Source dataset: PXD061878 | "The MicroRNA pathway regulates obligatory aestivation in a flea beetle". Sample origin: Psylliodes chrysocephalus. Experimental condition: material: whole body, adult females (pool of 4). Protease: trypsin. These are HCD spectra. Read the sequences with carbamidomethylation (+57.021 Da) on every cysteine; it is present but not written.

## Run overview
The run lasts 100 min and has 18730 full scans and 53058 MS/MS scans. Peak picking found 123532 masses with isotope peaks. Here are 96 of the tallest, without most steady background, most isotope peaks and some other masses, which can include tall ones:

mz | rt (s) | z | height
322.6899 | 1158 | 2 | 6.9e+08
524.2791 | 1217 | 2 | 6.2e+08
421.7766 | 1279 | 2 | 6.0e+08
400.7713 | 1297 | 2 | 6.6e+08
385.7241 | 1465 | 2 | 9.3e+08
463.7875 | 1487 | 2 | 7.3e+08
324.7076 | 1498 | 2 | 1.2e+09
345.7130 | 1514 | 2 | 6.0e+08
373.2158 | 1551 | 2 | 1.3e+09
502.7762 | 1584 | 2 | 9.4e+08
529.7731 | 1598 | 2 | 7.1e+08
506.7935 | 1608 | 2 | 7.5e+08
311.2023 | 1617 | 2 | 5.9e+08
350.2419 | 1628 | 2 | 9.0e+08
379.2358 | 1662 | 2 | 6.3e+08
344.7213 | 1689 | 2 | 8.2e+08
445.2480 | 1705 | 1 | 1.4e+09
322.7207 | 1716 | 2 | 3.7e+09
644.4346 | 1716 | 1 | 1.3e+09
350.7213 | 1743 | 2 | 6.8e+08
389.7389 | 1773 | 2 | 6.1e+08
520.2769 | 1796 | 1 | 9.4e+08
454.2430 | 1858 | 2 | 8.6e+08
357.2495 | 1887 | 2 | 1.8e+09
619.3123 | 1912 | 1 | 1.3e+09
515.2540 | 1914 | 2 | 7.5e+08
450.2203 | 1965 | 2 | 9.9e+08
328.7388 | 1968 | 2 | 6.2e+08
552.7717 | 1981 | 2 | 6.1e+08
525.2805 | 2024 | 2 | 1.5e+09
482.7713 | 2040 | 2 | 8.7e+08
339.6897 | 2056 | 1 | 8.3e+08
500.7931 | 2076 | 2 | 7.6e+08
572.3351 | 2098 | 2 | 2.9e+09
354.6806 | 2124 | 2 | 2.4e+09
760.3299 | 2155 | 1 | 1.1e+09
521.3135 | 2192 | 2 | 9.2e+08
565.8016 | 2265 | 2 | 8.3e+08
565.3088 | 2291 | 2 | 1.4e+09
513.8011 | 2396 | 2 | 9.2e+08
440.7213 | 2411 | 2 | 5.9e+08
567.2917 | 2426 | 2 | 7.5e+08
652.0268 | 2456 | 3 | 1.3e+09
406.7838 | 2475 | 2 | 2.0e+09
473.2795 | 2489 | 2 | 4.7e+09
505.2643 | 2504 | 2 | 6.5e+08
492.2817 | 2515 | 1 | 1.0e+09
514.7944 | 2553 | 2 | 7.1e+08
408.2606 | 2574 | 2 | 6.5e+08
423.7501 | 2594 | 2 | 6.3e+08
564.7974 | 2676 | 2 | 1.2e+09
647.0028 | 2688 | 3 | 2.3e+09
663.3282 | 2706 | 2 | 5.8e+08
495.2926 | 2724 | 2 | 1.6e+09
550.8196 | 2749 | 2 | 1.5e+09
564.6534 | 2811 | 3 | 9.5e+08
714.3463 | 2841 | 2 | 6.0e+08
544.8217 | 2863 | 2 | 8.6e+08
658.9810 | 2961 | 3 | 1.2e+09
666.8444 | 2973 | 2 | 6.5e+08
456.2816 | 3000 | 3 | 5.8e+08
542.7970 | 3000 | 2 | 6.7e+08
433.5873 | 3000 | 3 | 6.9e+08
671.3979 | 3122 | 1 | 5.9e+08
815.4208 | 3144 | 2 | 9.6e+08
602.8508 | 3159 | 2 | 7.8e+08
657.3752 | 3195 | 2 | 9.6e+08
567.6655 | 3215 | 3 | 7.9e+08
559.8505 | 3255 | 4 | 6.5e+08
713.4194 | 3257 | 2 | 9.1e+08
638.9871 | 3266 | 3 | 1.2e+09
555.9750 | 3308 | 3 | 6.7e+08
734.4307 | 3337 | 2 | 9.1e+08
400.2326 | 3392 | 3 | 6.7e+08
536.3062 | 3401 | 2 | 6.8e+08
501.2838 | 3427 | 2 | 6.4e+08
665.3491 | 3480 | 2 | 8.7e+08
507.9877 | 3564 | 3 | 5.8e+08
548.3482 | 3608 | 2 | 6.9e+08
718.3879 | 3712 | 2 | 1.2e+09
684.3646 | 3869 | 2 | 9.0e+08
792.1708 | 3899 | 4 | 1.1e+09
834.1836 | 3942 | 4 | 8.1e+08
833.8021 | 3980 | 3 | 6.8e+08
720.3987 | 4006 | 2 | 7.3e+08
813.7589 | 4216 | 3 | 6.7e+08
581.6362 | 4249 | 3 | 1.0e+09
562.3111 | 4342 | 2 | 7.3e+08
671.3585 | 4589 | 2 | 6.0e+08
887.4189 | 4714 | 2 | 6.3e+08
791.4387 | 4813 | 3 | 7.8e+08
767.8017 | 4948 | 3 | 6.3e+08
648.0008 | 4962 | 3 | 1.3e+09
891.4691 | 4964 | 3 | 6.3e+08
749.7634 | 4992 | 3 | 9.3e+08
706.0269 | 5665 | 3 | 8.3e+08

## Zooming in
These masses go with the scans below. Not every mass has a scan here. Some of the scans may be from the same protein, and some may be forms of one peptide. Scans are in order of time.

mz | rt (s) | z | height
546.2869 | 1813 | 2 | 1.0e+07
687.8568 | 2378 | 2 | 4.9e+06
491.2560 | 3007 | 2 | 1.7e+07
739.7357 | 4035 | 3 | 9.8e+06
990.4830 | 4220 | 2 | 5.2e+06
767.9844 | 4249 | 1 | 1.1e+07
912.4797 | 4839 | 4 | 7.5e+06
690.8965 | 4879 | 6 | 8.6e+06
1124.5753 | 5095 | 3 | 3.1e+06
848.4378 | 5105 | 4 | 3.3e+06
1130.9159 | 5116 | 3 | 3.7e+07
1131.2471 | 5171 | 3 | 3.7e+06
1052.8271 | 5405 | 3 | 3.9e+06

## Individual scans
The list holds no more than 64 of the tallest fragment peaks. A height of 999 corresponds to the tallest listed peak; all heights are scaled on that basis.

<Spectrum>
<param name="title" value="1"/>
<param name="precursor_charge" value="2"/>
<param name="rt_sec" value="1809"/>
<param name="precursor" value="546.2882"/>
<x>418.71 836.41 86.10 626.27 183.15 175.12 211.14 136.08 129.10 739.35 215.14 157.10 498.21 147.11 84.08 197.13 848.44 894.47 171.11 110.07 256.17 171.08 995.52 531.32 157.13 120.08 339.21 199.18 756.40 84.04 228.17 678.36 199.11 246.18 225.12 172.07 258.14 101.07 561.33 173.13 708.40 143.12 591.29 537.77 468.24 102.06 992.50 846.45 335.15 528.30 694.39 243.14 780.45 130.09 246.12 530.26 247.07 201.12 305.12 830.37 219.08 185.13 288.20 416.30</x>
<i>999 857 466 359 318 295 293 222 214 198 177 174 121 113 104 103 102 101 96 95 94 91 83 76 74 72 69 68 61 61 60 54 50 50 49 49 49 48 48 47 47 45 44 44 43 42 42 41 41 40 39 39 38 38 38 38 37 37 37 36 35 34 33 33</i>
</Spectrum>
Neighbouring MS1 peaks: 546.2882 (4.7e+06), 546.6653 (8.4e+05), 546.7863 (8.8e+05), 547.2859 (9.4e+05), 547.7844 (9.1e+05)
Ion assignments: 175.12 = y_1, 335.15 = y_2, 498.21 = y_3, 626.27 = y_4, 739.35 = y_5, 836.41 = y_6, 418.71 = y_6(2+), 468.24 = y_7(2+), 992.50 = y_8, 157.10 = b_2, 256.17 = b_3, 129.10 = a_2, 228.17 = a_3, 537.77 = precursor-NH3(2+), 183.15 = int PL-CO, 197.13 = int VP, 211.14 = int PL, 84.04 = immonium Q-NH3, 86.10 = immonium L/I, 101.07 = immonium Q, 136.08 = immonium Y
Candidate sequences:
#1 VGVPLQYCR	99%
Source protein: Ig-like domain-containing protein (PSYICH_LOCUS14479, A0A9P0D8U2)

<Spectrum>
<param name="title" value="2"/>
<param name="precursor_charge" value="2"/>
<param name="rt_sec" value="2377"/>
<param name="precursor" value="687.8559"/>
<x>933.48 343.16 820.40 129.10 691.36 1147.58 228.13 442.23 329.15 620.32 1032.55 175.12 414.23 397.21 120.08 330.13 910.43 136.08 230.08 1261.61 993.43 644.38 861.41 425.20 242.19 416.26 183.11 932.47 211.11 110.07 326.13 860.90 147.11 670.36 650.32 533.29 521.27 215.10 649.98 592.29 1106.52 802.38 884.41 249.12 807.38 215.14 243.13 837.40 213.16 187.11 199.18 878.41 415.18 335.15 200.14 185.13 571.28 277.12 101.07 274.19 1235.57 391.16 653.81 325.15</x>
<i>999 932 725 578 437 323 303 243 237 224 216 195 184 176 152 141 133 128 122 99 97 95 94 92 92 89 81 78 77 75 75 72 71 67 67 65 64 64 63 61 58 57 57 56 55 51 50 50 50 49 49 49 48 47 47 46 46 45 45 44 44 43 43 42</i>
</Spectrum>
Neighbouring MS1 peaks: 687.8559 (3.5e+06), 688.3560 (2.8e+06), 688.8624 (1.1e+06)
Ion assignments: 175.12 = y_1, 274.19 = y_2, 533.29 = y_4, 620.32 = y_5, 691.36 = y_6, 820.40 = y_7, 933.48 = y_8, 1032.55 = y_9, 1147.58 = y_10, 1261.61 = y_11, 228.13 = b_2, 343.16 = b_3, 442.23 = b_4, 802.38 = y_7-H2O, 211.11 = b_2-NH3, 325.15 = b_3-H2O, 326.13 = b_3-NH3, 425.20 = b_4-NH3, 200.14 = a_2, 414.23 = a_4, 187.11 = int DV-CO, 213.16 = int VL, 215.10 = int DV, 215.14 = int LE-CO, 230.08 = int ND, 243.13 = int LE, 329.15 = int NDV
Candidate sequences:
#1 INDVLEASCVVR	99%
Source protein: Ig-like domain-containing protein (PSYICH_LOCUS14479, A0A9P0D8U2)
Probably co-isolated: LKVDDLAAELDASQKECR [z=3] - 242.19 = b_2, 335.15 = y_2, 592.29 = y_4, 807.38 = y_6, 878.41 = y_7, 1235.57 = y_10

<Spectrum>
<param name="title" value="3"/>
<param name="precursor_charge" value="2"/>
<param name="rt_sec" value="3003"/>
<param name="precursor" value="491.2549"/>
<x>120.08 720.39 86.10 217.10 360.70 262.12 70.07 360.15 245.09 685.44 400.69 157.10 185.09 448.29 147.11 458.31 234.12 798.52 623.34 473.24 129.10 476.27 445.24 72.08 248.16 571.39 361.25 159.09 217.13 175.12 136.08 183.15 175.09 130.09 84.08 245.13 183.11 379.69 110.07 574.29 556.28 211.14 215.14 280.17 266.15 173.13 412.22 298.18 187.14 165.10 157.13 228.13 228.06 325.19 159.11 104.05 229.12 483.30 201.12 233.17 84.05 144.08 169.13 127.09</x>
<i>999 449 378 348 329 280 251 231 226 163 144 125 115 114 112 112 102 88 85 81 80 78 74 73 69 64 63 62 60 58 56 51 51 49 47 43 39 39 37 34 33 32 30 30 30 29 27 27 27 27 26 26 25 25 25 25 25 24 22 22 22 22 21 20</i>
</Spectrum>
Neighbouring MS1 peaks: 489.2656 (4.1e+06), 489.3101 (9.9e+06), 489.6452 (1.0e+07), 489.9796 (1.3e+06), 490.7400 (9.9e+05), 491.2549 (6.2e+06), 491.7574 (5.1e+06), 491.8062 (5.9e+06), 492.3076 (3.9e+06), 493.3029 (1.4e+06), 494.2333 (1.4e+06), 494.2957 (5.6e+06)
Ion assignments: 147.11 = y_1, 248.16 = y_2, 361.25 = y_3, 476.27 = y_4, 623.34 = y_5, 720.39 = y_6, 360.70 = y_6(2+), 262.12 = b_2, 129.10 = y_1-H2O, 130.09 = y_1-NH3, 245.09 = b_2-NH3, 234.12 = a_2, 187.14 = int IT-CO, 201.12 = int DI-CO, 215.14 = int IT, 217.13 = int PF-CO, 229.12 = int DI, 245.13 = int PF, 360.15 = int PFD, 473.24 = int PFDI, 574.29 = int PFDIT, 70.07 = immonium P, 84.08 = immonium K-NH3, 86.10 = immonium L/I, 120.08 = immonium F
Candidate sequences:
#1 FNPFDITK	95%
Source protein: Catalase (PSYICH_LOCUS2664, A0A9P0CLA0)

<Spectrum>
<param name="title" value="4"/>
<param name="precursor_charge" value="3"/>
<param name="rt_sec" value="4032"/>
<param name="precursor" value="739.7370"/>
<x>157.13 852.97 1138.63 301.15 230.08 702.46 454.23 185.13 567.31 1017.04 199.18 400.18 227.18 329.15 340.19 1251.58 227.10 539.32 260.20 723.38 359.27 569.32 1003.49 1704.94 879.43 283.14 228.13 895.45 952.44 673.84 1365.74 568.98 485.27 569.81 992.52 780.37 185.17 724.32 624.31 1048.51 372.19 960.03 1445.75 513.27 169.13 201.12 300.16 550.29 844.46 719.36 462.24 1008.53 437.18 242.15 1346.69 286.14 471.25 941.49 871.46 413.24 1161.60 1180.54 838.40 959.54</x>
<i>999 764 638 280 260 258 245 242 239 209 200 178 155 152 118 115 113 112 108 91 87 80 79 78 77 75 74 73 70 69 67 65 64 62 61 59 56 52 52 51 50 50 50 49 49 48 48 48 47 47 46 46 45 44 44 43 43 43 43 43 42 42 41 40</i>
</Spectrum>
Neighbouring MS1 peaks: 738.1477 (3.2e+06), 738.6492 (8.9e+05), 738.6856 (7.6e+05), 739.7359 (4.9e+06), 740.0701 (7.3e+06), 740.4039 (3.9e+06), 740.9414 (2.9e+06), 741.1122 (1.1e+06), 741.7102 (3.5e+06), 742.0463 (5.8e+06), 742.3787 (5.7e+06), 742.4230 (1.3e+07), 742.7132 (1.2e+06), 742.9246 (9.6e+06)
Ion assignments: 260.20 = y_2, 359.27 = y_3, 702.46 = y_6, 1138.63 = y_10, 569.81 = y_10(2+), 1365.74 = y_12, 1704.94 = y_15, 852.97 = y_15(2+), 959.54 = y_18(2+), 1017.04 = y_19(2+), 185.13 = b_2, 300.16 = b_3, 513.27 = b_6, 844.46 = y_15-NH3(2+), 1008.53 = y_19-NH3(2+), 157.13 = a_2, 485.27 = a_6, 227.10 = int PE, 228.13 = int LN, 230.08 = int N(deam)GG, 286.14 = int IN(deam)G, 329.15 = int N(deam)GGV, 340.19 = int PEL, 437.18 = int PSHD, 454.23 = int PELN, 567.31 = int PELNI
Candidate sequences:
#1 AIN(deam)GGVPELNIPSHDPFVVIK	90%
Source protein: Uncharacterized protein (PSYICH_LOCUS2965, A0A9P0G904)

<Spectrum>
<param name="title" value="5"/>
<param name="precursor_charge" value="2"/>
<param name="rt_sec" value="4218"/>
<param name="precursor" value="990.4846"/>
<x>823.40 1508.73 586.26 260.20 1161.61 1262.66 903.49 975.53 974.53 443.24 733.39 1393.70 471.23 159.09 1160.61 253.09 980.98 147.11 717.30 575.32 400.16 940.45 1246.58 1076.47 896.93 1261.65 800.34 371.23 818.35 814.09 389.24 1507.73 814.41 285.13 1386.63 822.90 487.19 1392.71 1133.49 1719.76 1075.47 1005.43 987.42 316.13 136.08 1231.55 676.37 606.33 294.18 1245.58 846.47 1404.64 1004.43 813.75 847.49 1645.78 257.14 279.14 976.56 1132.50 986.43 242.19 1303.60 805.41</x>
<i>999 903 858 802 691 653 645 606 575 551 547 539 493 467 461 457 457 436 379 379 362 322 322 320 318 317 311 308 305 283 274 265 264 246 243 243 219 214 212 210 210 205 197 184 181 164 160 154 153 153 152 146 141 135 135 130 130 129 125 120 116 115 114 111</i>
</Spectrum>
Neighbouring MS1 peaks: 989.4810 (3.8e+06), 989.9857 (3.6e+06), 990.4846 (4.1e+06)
Ion assignments: 147.11 = y_1, 260.20 = y_2, 389.24 = y_3, 575.32 = y_4, 676.37 = y_5, 733.39 = y_6, 846.47 = y_7, 903.49 = y_8, 974.53 = y_9, 1160.61 = y_10, 1261.65 = y_11, 1392.71 = y_12, 1507.73 = y_13, 822.90 = y_14(2+), 471.23 = b_4, 586.26 = b_5, 717.30 = b_6, 818.35 = b_7, 1004.43 = b_8, 1075.47 = b_9, 1132.50 = b_10, 1245.58 = b_11, 242.19 = y_2-H2O, 371.23 = y_3-H2O, 443.24 = y_8-H2O(2+), 800.34 = b_7-H2O, 986.43 = b_8-H2O, 980.98 = precursor-NH3(2+), 253.09 = int HD, 257.14 = int FH-CO, 285.13 = int FH, 316.13 = int WE, 400.16 = int FHD, 487.19 = int SFHD, 159.09 = immonium W, 823.40 = y_14(2+) M+1, 975.53 = y_9 M+1, 1005.43 = b_8 M+1, 1076.47 = b_9 M+1, 1133.49 = b_10 M+1, 1161.61 = y_10 M+1, 1246.58 = b_11 M+1, 1262.66 = y_11 M+1, 1393.70 = y_12 M+1, 1508.73 = y_13 M+1
Candidate sequences:
#1 VSFHDMTWAGLGTWELK at M+2	99%
Source protein: Uncharacterized protein (PSYICH_LOCUS2965, A0A9P0G904)

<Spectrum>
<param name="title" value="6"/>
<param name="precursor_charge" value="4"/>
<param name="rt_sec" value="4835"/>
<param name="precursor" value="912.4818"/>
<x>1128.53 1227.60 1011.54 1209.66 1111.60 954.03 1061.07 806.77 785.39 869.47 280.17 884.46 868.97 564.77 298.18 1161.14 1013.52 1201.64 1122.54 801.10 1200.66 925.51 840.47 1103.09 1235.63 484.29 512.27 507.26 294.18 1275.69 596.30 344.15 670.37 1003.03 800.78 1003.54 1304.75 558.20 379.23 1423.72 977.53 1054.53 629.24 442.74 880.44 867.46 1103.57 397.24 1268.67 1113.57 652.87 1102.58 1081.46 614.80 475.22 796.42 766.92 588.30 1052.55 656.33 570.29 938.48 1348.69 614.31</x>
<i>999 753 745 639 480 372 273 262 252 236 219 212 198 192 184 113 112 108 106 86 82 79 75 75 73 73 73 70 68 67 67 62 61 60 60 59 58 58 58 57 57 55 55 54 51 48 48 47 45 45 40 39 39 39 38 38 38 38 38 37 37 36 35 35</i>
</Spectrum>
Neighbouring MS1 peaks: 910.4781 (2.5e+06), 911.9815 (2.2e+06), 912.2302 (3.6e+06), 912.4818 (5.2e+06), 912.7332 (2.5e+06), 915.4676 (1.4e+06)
Ion assignments: 294.18 = y_2, 596.30 = y_5, 796.42 = y_7, 867.46 = y_8, 938.48 = y_9, 652.87 = y_12(2+), 766.92 = y_14(2+), 840.47 = y_15(2+), 868.97 = y_16(2+), 925.51 = y_17(2+), 954.03 = y_18(2+), 1011.54 = y_19(2+), 1061.07 = y_20(2+), 1111.60 = y_21(2+), 1161.14 = y_22(2+), 1209.66 = y_23(2+), 806.77 = y_23(3+), 484.29 = b_4, 670.37 = b_5, 785.39 = b_6, 884.46 = b_7, 442.74 = b_7(2+), 1013.52 = b_8, 507.26 = b_8(2+), 1128.53 = b_9, 564.77 = b_9(2+), 1227.60 = b_10, 614.31 = b_10(2+), 1423.72 = b_12, 1113.57 = b_20(2+), 1003.03 = y_19-NH3(2+), 1052.55 = y_20-NH3(2+), 1102.58 = y_21-H2O(2+), 1103.09 = y_21-NH3(2+), 1200.66 = y_23-H2O(2+), 280.17 = int PVT-H2O, 298.18 = int PVT, 344.15 = int DVE, 397.24 = int VPVT, 512.27 = int PVTVN(deam), 869.47 = y_16(2+) M+1
Candidate sequences:
#1 VRIDWDVEDVPVTVN(deam)GLGFIDRPLAATVSNTFK at M+2	90%
Source protein: Uncharacterized protein (PSYICH_LOCUS2965, A0A9P0G904)

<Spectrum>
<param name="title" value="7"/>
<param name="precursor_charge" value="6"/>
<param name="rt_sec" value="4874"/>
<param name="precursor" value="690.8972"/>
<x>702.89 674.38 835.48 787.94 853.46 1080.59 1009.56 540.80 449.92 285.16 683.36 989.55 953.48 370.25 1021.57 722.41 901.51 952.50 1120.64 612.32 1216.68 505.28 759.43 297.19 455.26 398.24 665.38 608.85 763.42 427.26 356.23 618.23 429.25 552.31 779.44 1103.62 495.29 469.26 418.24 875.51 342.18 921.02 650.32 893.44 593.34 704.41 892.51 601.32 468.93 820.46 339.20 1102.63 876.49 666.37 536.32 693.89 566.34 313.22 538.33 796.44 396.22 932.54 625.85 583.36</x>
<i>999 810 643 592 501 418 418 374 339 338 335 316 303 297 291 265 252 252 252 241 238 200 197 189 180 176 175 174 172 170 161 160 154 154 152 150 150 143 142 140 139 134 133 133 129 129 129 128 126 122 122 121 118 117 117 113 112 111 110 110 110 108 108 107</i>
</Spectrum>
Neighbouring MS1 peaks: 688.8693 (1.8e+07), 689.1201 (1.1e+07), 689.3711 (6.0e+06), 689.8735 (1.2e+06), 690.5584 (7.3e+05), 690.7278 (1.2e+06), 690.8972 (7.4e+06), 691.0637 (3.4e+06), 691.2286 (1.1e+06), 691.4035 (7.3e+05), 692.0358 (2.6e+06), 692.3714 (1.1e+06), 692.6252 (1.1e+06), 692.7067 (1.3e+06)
Ion assignments: no assignments
Candidate sequences: unassigned

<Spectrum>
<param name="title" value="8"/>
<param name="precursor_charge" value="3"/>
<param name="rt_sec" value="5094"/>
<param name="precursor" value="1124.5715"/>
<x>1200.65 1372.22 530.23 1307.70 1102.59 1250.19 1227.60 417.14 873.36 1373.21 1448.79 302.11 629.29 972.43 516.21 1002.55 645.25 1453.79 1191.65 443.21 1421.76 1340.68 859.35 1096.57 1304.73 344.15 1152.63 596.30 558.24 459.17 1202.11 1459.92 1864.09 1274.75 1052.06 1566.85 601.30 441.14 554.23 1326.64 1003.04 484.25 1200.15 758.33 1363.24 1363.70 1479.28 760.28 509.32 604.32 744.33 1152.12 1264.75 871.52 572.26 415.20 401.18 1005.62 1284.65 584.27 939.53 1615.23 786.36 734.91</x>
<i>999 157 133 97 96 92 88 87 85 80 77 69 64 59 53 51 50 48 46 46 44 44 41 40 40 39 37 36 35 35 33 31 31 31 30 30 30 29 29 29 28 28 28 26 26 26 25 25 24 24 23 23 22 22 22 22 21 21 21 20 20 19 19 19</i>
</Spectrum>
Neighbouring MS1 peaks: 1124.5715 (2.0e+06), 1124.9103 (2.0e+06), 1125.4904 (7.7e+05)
Ion assignments: 596.30 = y_5, 1304.73 = y_12, 1052.06 = y_20(2+), 1102.59 = y_21(2+), 1152.12 = y_22(2+), 1200.65 = y_23(2+), 1250.19 = y_24(2+), 1307.70 = y_25(2+), 1372.22 = y_26(2+), 1421.76 = y_27(2+), 1479.28 = y_28(2+), 415.20 = b_3, 530.23 = b_4, 629.29 = b_5, 758.33 = b_6, 873.36 = b_7, 972.43 = b_8, 1191.65 = y_23-H2O(2+), 1363.24 = y_26-H2O(2+), 1363.70 = y_26-NH3(2+), 601.30 = a_5, 302.11 = int DW, 344.15 = int DVE, 401.18 = int WDV, 417.14 = int DWD, 443.21 = int VEDV, 459.17 = int DVED, 516.21 = int DWDV, 1152.63 = y_22(2+) M+1
Candidate sequences:
#1 IDWDVEDVPVTVN(-nh3)GLGFIDRPLAATVSNTFK	35%
Source protein: Uncharacterized protein (PSYICH_LOCUS2965, A0A9P0G904), if the peptide is right

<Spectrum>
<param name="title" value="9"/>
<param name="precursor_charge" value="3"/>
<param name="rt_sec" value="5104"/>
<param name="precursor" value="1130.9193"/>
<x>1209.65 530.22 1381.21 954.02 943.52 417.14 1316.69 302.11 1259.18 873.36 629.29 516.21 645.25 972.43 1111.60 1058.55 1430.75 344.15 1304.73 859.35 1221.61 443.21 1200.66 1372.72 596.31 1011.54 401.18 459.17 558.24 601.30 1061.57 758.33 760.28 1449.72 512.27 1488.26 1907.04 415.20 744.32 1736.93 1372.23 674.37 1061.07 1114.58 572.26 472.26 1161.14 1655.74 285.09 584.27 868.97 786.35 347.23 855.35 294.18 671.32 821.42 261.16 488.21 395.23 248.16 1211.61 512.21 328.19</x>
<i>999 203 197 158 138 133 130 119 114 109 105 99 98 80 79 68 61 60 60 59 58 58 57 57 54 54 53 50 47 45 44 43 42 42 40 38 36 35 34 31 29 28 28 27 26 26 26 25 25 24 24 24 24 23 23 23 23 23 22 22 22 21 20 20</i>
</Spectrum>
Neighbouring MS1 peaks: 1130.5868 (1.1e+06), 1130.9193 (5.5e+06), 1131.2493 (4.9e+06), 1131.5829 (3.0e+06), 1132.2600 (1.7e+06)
Ion assignments: 294.18 = y_2, 395.23 = y_3, 596.31 = y_5, 1304.73 = y_12, 1736.93 = y_16, 868.97 = y_16(2+), 1907.04 = y_18, 954.02 = y_18(2+), 1011.54 = y_19(2+), 1061.07 = y_20(2+), 1111.60 = y_21(2+), 1161.14 = y_22(2+), 1209.65 = y_23(2+), 1259.18 = y_24(2+), 1316.69 = y_25(2+), 1381.21 = y_26(2+), 1430.75 = y_27(2+), 1488.26 = y_28(2+), 415.20 = b_3, 530.22 = b_4, 629.29 = b_5, 758.33 = b_6, 873.36 = b_7, 972.43 = b_8, 1200.66 = y_23-H2O(2+), 1372.23 = y_26-H2O(2+), 1372.72 = y_26-NH3(2+), 512.21 = b_4-H2O, 855.35 = b_7-H2O, 601.30 = a_5, 261.16 = int FI, 302.11 = int DW, 344.15 = int DVE, 401.18 = int WDV, 417.14 = int DWD, 443.21 = int VEDV, 459.17 = int DVED, 512.27 = int PVTVN(deam), 516.21 = int DWDV, 1061.57 = y_20(2+) M+1
Candidate sequences:
#1 IDWDVEDVPVTVN(deam)GLGFIDRPLAATVSNTFK at M+1	90%
Source protein: Uncharacterized protein (PSYICH_LOCUS2965, A0A9P0G904)

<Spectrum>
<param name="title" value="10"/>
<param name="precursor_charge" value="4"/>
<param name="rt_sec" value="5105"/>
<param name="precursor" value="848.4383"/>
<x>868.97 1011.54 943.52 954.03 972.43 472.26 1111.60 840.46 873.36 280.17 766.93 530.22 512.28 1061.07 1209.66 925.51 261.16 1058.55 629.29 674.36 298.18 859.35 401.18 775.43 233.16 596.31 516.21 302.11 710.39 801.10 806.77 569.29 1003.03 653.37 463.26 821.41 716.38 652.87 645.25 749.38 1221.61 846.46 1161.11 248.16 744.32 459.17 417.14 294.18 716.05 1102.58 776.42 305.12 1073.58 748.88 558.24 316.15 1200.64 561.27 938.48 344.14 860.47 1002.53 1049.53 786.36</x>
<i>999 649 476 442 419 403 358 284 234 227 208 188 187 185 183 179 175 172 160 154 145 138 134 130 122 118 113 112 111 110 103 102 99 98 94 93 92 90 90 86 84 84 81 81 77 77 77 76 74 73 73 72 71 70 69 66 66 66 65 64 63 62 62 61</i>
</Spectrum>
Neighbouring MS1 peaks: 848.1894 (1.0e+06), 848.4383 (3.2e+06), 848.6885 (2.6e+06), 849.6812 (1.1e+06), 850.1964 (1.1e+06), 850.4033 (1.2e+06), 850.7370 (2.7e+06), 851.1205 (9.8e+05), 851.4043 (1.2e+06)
Ion assignments: 294.18 = y_2, 596.31 = y_5, 938.48 = y_9, 652.87 = y_12(2+), 710.39 = y_13(2+), 766.93 = y_14(2+), 840.46 = y_15(2+), 868.97 = y_16(2+), 925.51 = y_17(2+), 954.03 = y_18(2+), 1011.54 = y_19(2+), 1061.07 = y_20(2+), 1111.60 = y_21(2+), 1209.66 = y_23(2+), 806.77 = y_23(3+), 530.22 = b_4, 629.29 = b_5, 873.36 = b_7, 972.43 = b_8, 860.47 = y_16-NH3(2+), 1002.53 = y_19-H2O(2+), 1003.03 = y_19-NH3(2+), 1102.58 = y_21-H2O(2+), 233.16 = int FI-CO, 261.16 = int FI, 280.17 = int PVT-H2O, 298.18 = int PVT, 302.11 = int DW, 316.15 = int TVN(deam), 344.14 = int DVE, 401.18 = int WDV, 417.14 = int DWD, 459.17 = int DVED, 516.21 = int DWDV, 569.29 = int PVTVN(deam)G, 653.37 = y_12(2+) M+1
Candidate sequences:
#1 IDWDVEDVPVTVN(deam)GLGFIDRPLAATVSNTFK at M+1	90%
Source protein: Uncharacterized protein (PSYICH_LOCUS2965, A0A9P0G904)

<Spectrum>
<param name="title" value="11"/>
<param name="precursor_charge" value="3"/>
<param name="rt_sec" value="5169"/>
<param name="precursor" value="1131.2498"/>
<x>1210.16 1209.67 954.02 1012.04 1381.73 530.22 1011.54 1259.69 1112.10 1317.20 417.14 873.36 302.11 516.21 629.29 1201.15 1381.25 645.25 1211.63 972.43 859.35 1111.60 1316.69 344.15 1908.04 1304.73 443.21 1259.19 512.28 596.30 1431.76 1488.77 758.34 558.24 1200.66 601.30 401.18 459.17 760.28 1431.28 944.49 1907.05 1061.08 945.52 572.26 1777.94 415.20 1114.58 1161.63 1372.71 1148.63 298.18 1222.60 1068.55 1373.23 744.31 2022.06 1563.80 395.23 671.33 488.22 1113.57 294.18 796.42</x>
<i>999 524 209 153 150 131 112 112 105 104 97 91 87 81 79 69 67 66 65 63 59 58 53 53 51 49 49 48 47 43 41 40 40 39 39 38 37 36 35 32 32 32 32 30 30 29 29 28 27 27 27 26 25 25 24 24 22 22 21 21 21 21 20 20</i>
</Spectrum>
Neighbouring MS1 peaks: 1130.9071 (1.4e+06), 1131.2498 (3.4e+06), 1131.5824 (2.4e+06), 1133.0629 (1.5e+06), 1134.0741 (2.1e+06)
Ion assignments: 294.18 = y_2, 395.23 = y_3, 596.30 = y_5, 796.42 = y_7, 1148.63 = y_11, 1304.73 = y_12, 1907.05 = y_18, 954.02 = y_18(2+), 2022.06 = y_19, 1011.54 = y_19(2+), 1061.08 = y_20(2+), 1111.60 = y_21(2+), 1209.67 = y_23(2+), 1259.19 = y_24(2+), 1316.69 = y_25(2+), 415.20 = b_3, 530.22 = b_4, 629.29 = b_5, 758.34 = b_6, 873.36 = b_7, 972.43 = b_8, 1200.66 = y_23-H2O(2+), 1201.15 = y_23-NH3(2+), 1372.71 = y_26-NH3(2+), 601.30 = a_5, 298.18 = int PVT, 344.15 = int DVE, 401.18 = int WDV, 417.14 = int DWD, 443.21 = int VEDV, 459.17 = int DVED, 516.21 = int DWDV, 1012.04 = y_19(2+) M+1, 1112.10 = y_21(2+) M+1, 1210.16 = y_23(2+) M+1, 1259.69 = y_24(2+) M+1, 1317.20 = y_25(2+) M+1, 1908.04 = y_18 M+1
Candidate sequences:
#1 IDWDVEDVPVTVN(deam)GLGFIDRPLAATVSNTFK at M+2	90%
Source protein: Uncharacterized protein (PSYICH_LOCUS2965, A0A9P0G904)

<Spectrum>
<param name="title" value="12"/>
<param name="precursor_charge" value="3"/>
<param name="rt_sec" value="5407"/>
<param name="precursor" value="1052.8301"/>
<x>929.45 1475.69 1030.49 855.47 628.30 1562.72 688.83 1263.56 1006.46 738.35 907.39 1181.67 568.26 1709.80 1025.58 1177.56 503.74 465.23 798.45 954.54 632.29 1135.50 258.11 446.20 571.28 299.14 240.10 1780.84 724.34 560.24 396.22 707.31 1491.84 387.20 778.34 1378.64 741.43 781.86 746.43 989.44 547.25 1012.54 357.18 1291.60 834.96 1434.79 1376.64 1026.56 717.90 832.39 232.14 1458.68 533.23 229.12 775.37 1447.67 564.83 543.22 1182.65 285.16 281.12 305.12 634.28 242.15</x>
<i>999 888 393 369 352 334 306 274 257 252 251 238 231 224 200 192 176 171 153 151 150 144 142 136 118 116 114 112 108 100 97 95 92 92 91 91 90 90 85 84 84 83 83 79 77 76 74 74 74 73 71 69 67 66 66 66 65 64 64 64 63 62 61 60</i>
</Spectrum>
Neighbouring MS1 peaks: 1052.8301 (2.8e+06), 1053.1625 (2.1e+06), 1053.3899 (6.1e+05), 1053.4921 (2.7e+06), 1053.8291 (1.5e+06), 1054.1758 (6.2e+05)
Ion assignments: 387.20 = y_3, 571.28 = y_5, 628.30 = y_6, 775.37 = y_7, 832.39 = y_8, 929.45 = y_9, 465.23 = y_9(2+), 1030.49 = y_10, 1177.56 = y_11, 1291.60 = y_12, 1378.64 = y_13, 1475.69 = y_14, 738.35 = y_14(2+), 1562.72 = y_15, 781.86 = y_15(2+), 1709.80 = y_16, 1780.84 = y_17, 299.14 = b_3, 560.24 = b_5, 707.31 = b_6, 778.34 = b_7, 907.39 = b_8, 1006.46 = b_9, 1135.50 = b_10, 1263.56 = b_11, 1376.64 = b_12, 1447.67 = b_13, 1458.68 = y_14-NH3, 281.12 = b_3-H2O, 543.22 = b_5-NH3, 989.44 = b_9-NH3, 229.12 = int EV, 240.10 = int EQ-H2O, 242.15 = int QL, 258.11 = int EQ, 357.18 = int VEQ, 446.20 = int PSNF, 547.25 = int PSNFT
Candidate sequences:
#1 NPSNFFAEVEQLAFSPSNFTPGFGPSPDR	98%
Source protein: Catalase (PSYICH_LOCUS2664, A0A9P0CLA0)

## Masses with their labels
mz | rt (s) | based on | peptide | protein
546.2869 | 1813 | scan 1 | VGVPLQYCR | Ig-like domain-containing protein (A0A9P0D8U2)
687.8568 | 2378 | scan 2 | INDVLEASCVVR | Ig-like domain-containing protein (A0A9P0D8U2)
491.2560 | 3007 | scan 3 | FNPFDITK | Catalase (A0A9P0CLA0)
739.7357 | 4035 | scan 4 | AIN(deam)GGVPELNIPSHDPFVVIK | Uncharacterized protein (A0A9P0G904)
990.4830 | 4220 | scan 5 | VSFHDMTWAGLGTWELK at M+2 | Uncharacterized protein (A0A9P0G904)
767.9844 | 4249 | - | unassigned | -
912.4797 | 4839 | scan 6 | VRIDWDVEDVPVTVN(deam)GLGFIDRPLAATVSNTFK at M+2 | Uncharacterized protein (A0A9P0G904)
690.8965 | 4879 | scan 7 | unassigned | -
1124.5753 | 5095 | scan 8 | IDWDVEDVPVTVN(-nh3)GLGFIDRPLAATVSNTFK (only a guess) | Uncharacterized protein (A0A9P0G904), if the peptide is right
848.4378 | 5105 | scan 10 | IDWDVEDVPVTVN(deam)GLGFIDRPLAATVSNTFK at M+1 | Uncharacterized protein (A0A9P0G904)
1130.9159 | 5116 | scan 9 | IDWDVEDVPVTVN(deam)GLGFIDRPLAATVSNTFK at M+1 | Uncharacterized protein (A0A9P0G904)
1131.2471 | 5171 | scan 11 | IDWDVEDVPVTVN(deam)GLGFIDRPLAATVSNTFK at M+2 | Uncharacterized protein (A0A9P0G904)
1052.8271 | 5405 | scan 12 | NPSNFFAEVEQLAFSPSNFTPGFGPSPDR | Catalase (A0A9P0CLA0)

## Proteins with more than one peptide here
- Scans 1 and 2: 2 peptides of Ig-like domain-containing protein (PSYICH_LOCUS14479, A0A9P0D8U2). These scans cover residues 27-35 and 127-138 of its 479 residues.
- Scans 3 and 12: 2 peptides of Catalase (PSYICH_LOCUS2664, A0A9P0CLA0). These scans cover residues 305-312 and 332-360 of its 516 residues.
- Scans 4, 5, 6, 9, 10 and 11: 4 peptides of Uncharacterized protein (PSYICH_LOCUS2965, A0A9P0G904). These scans cover residues 34-54, 71-87 and 162-194 of its 241 residues. Scan 8 may belong here too.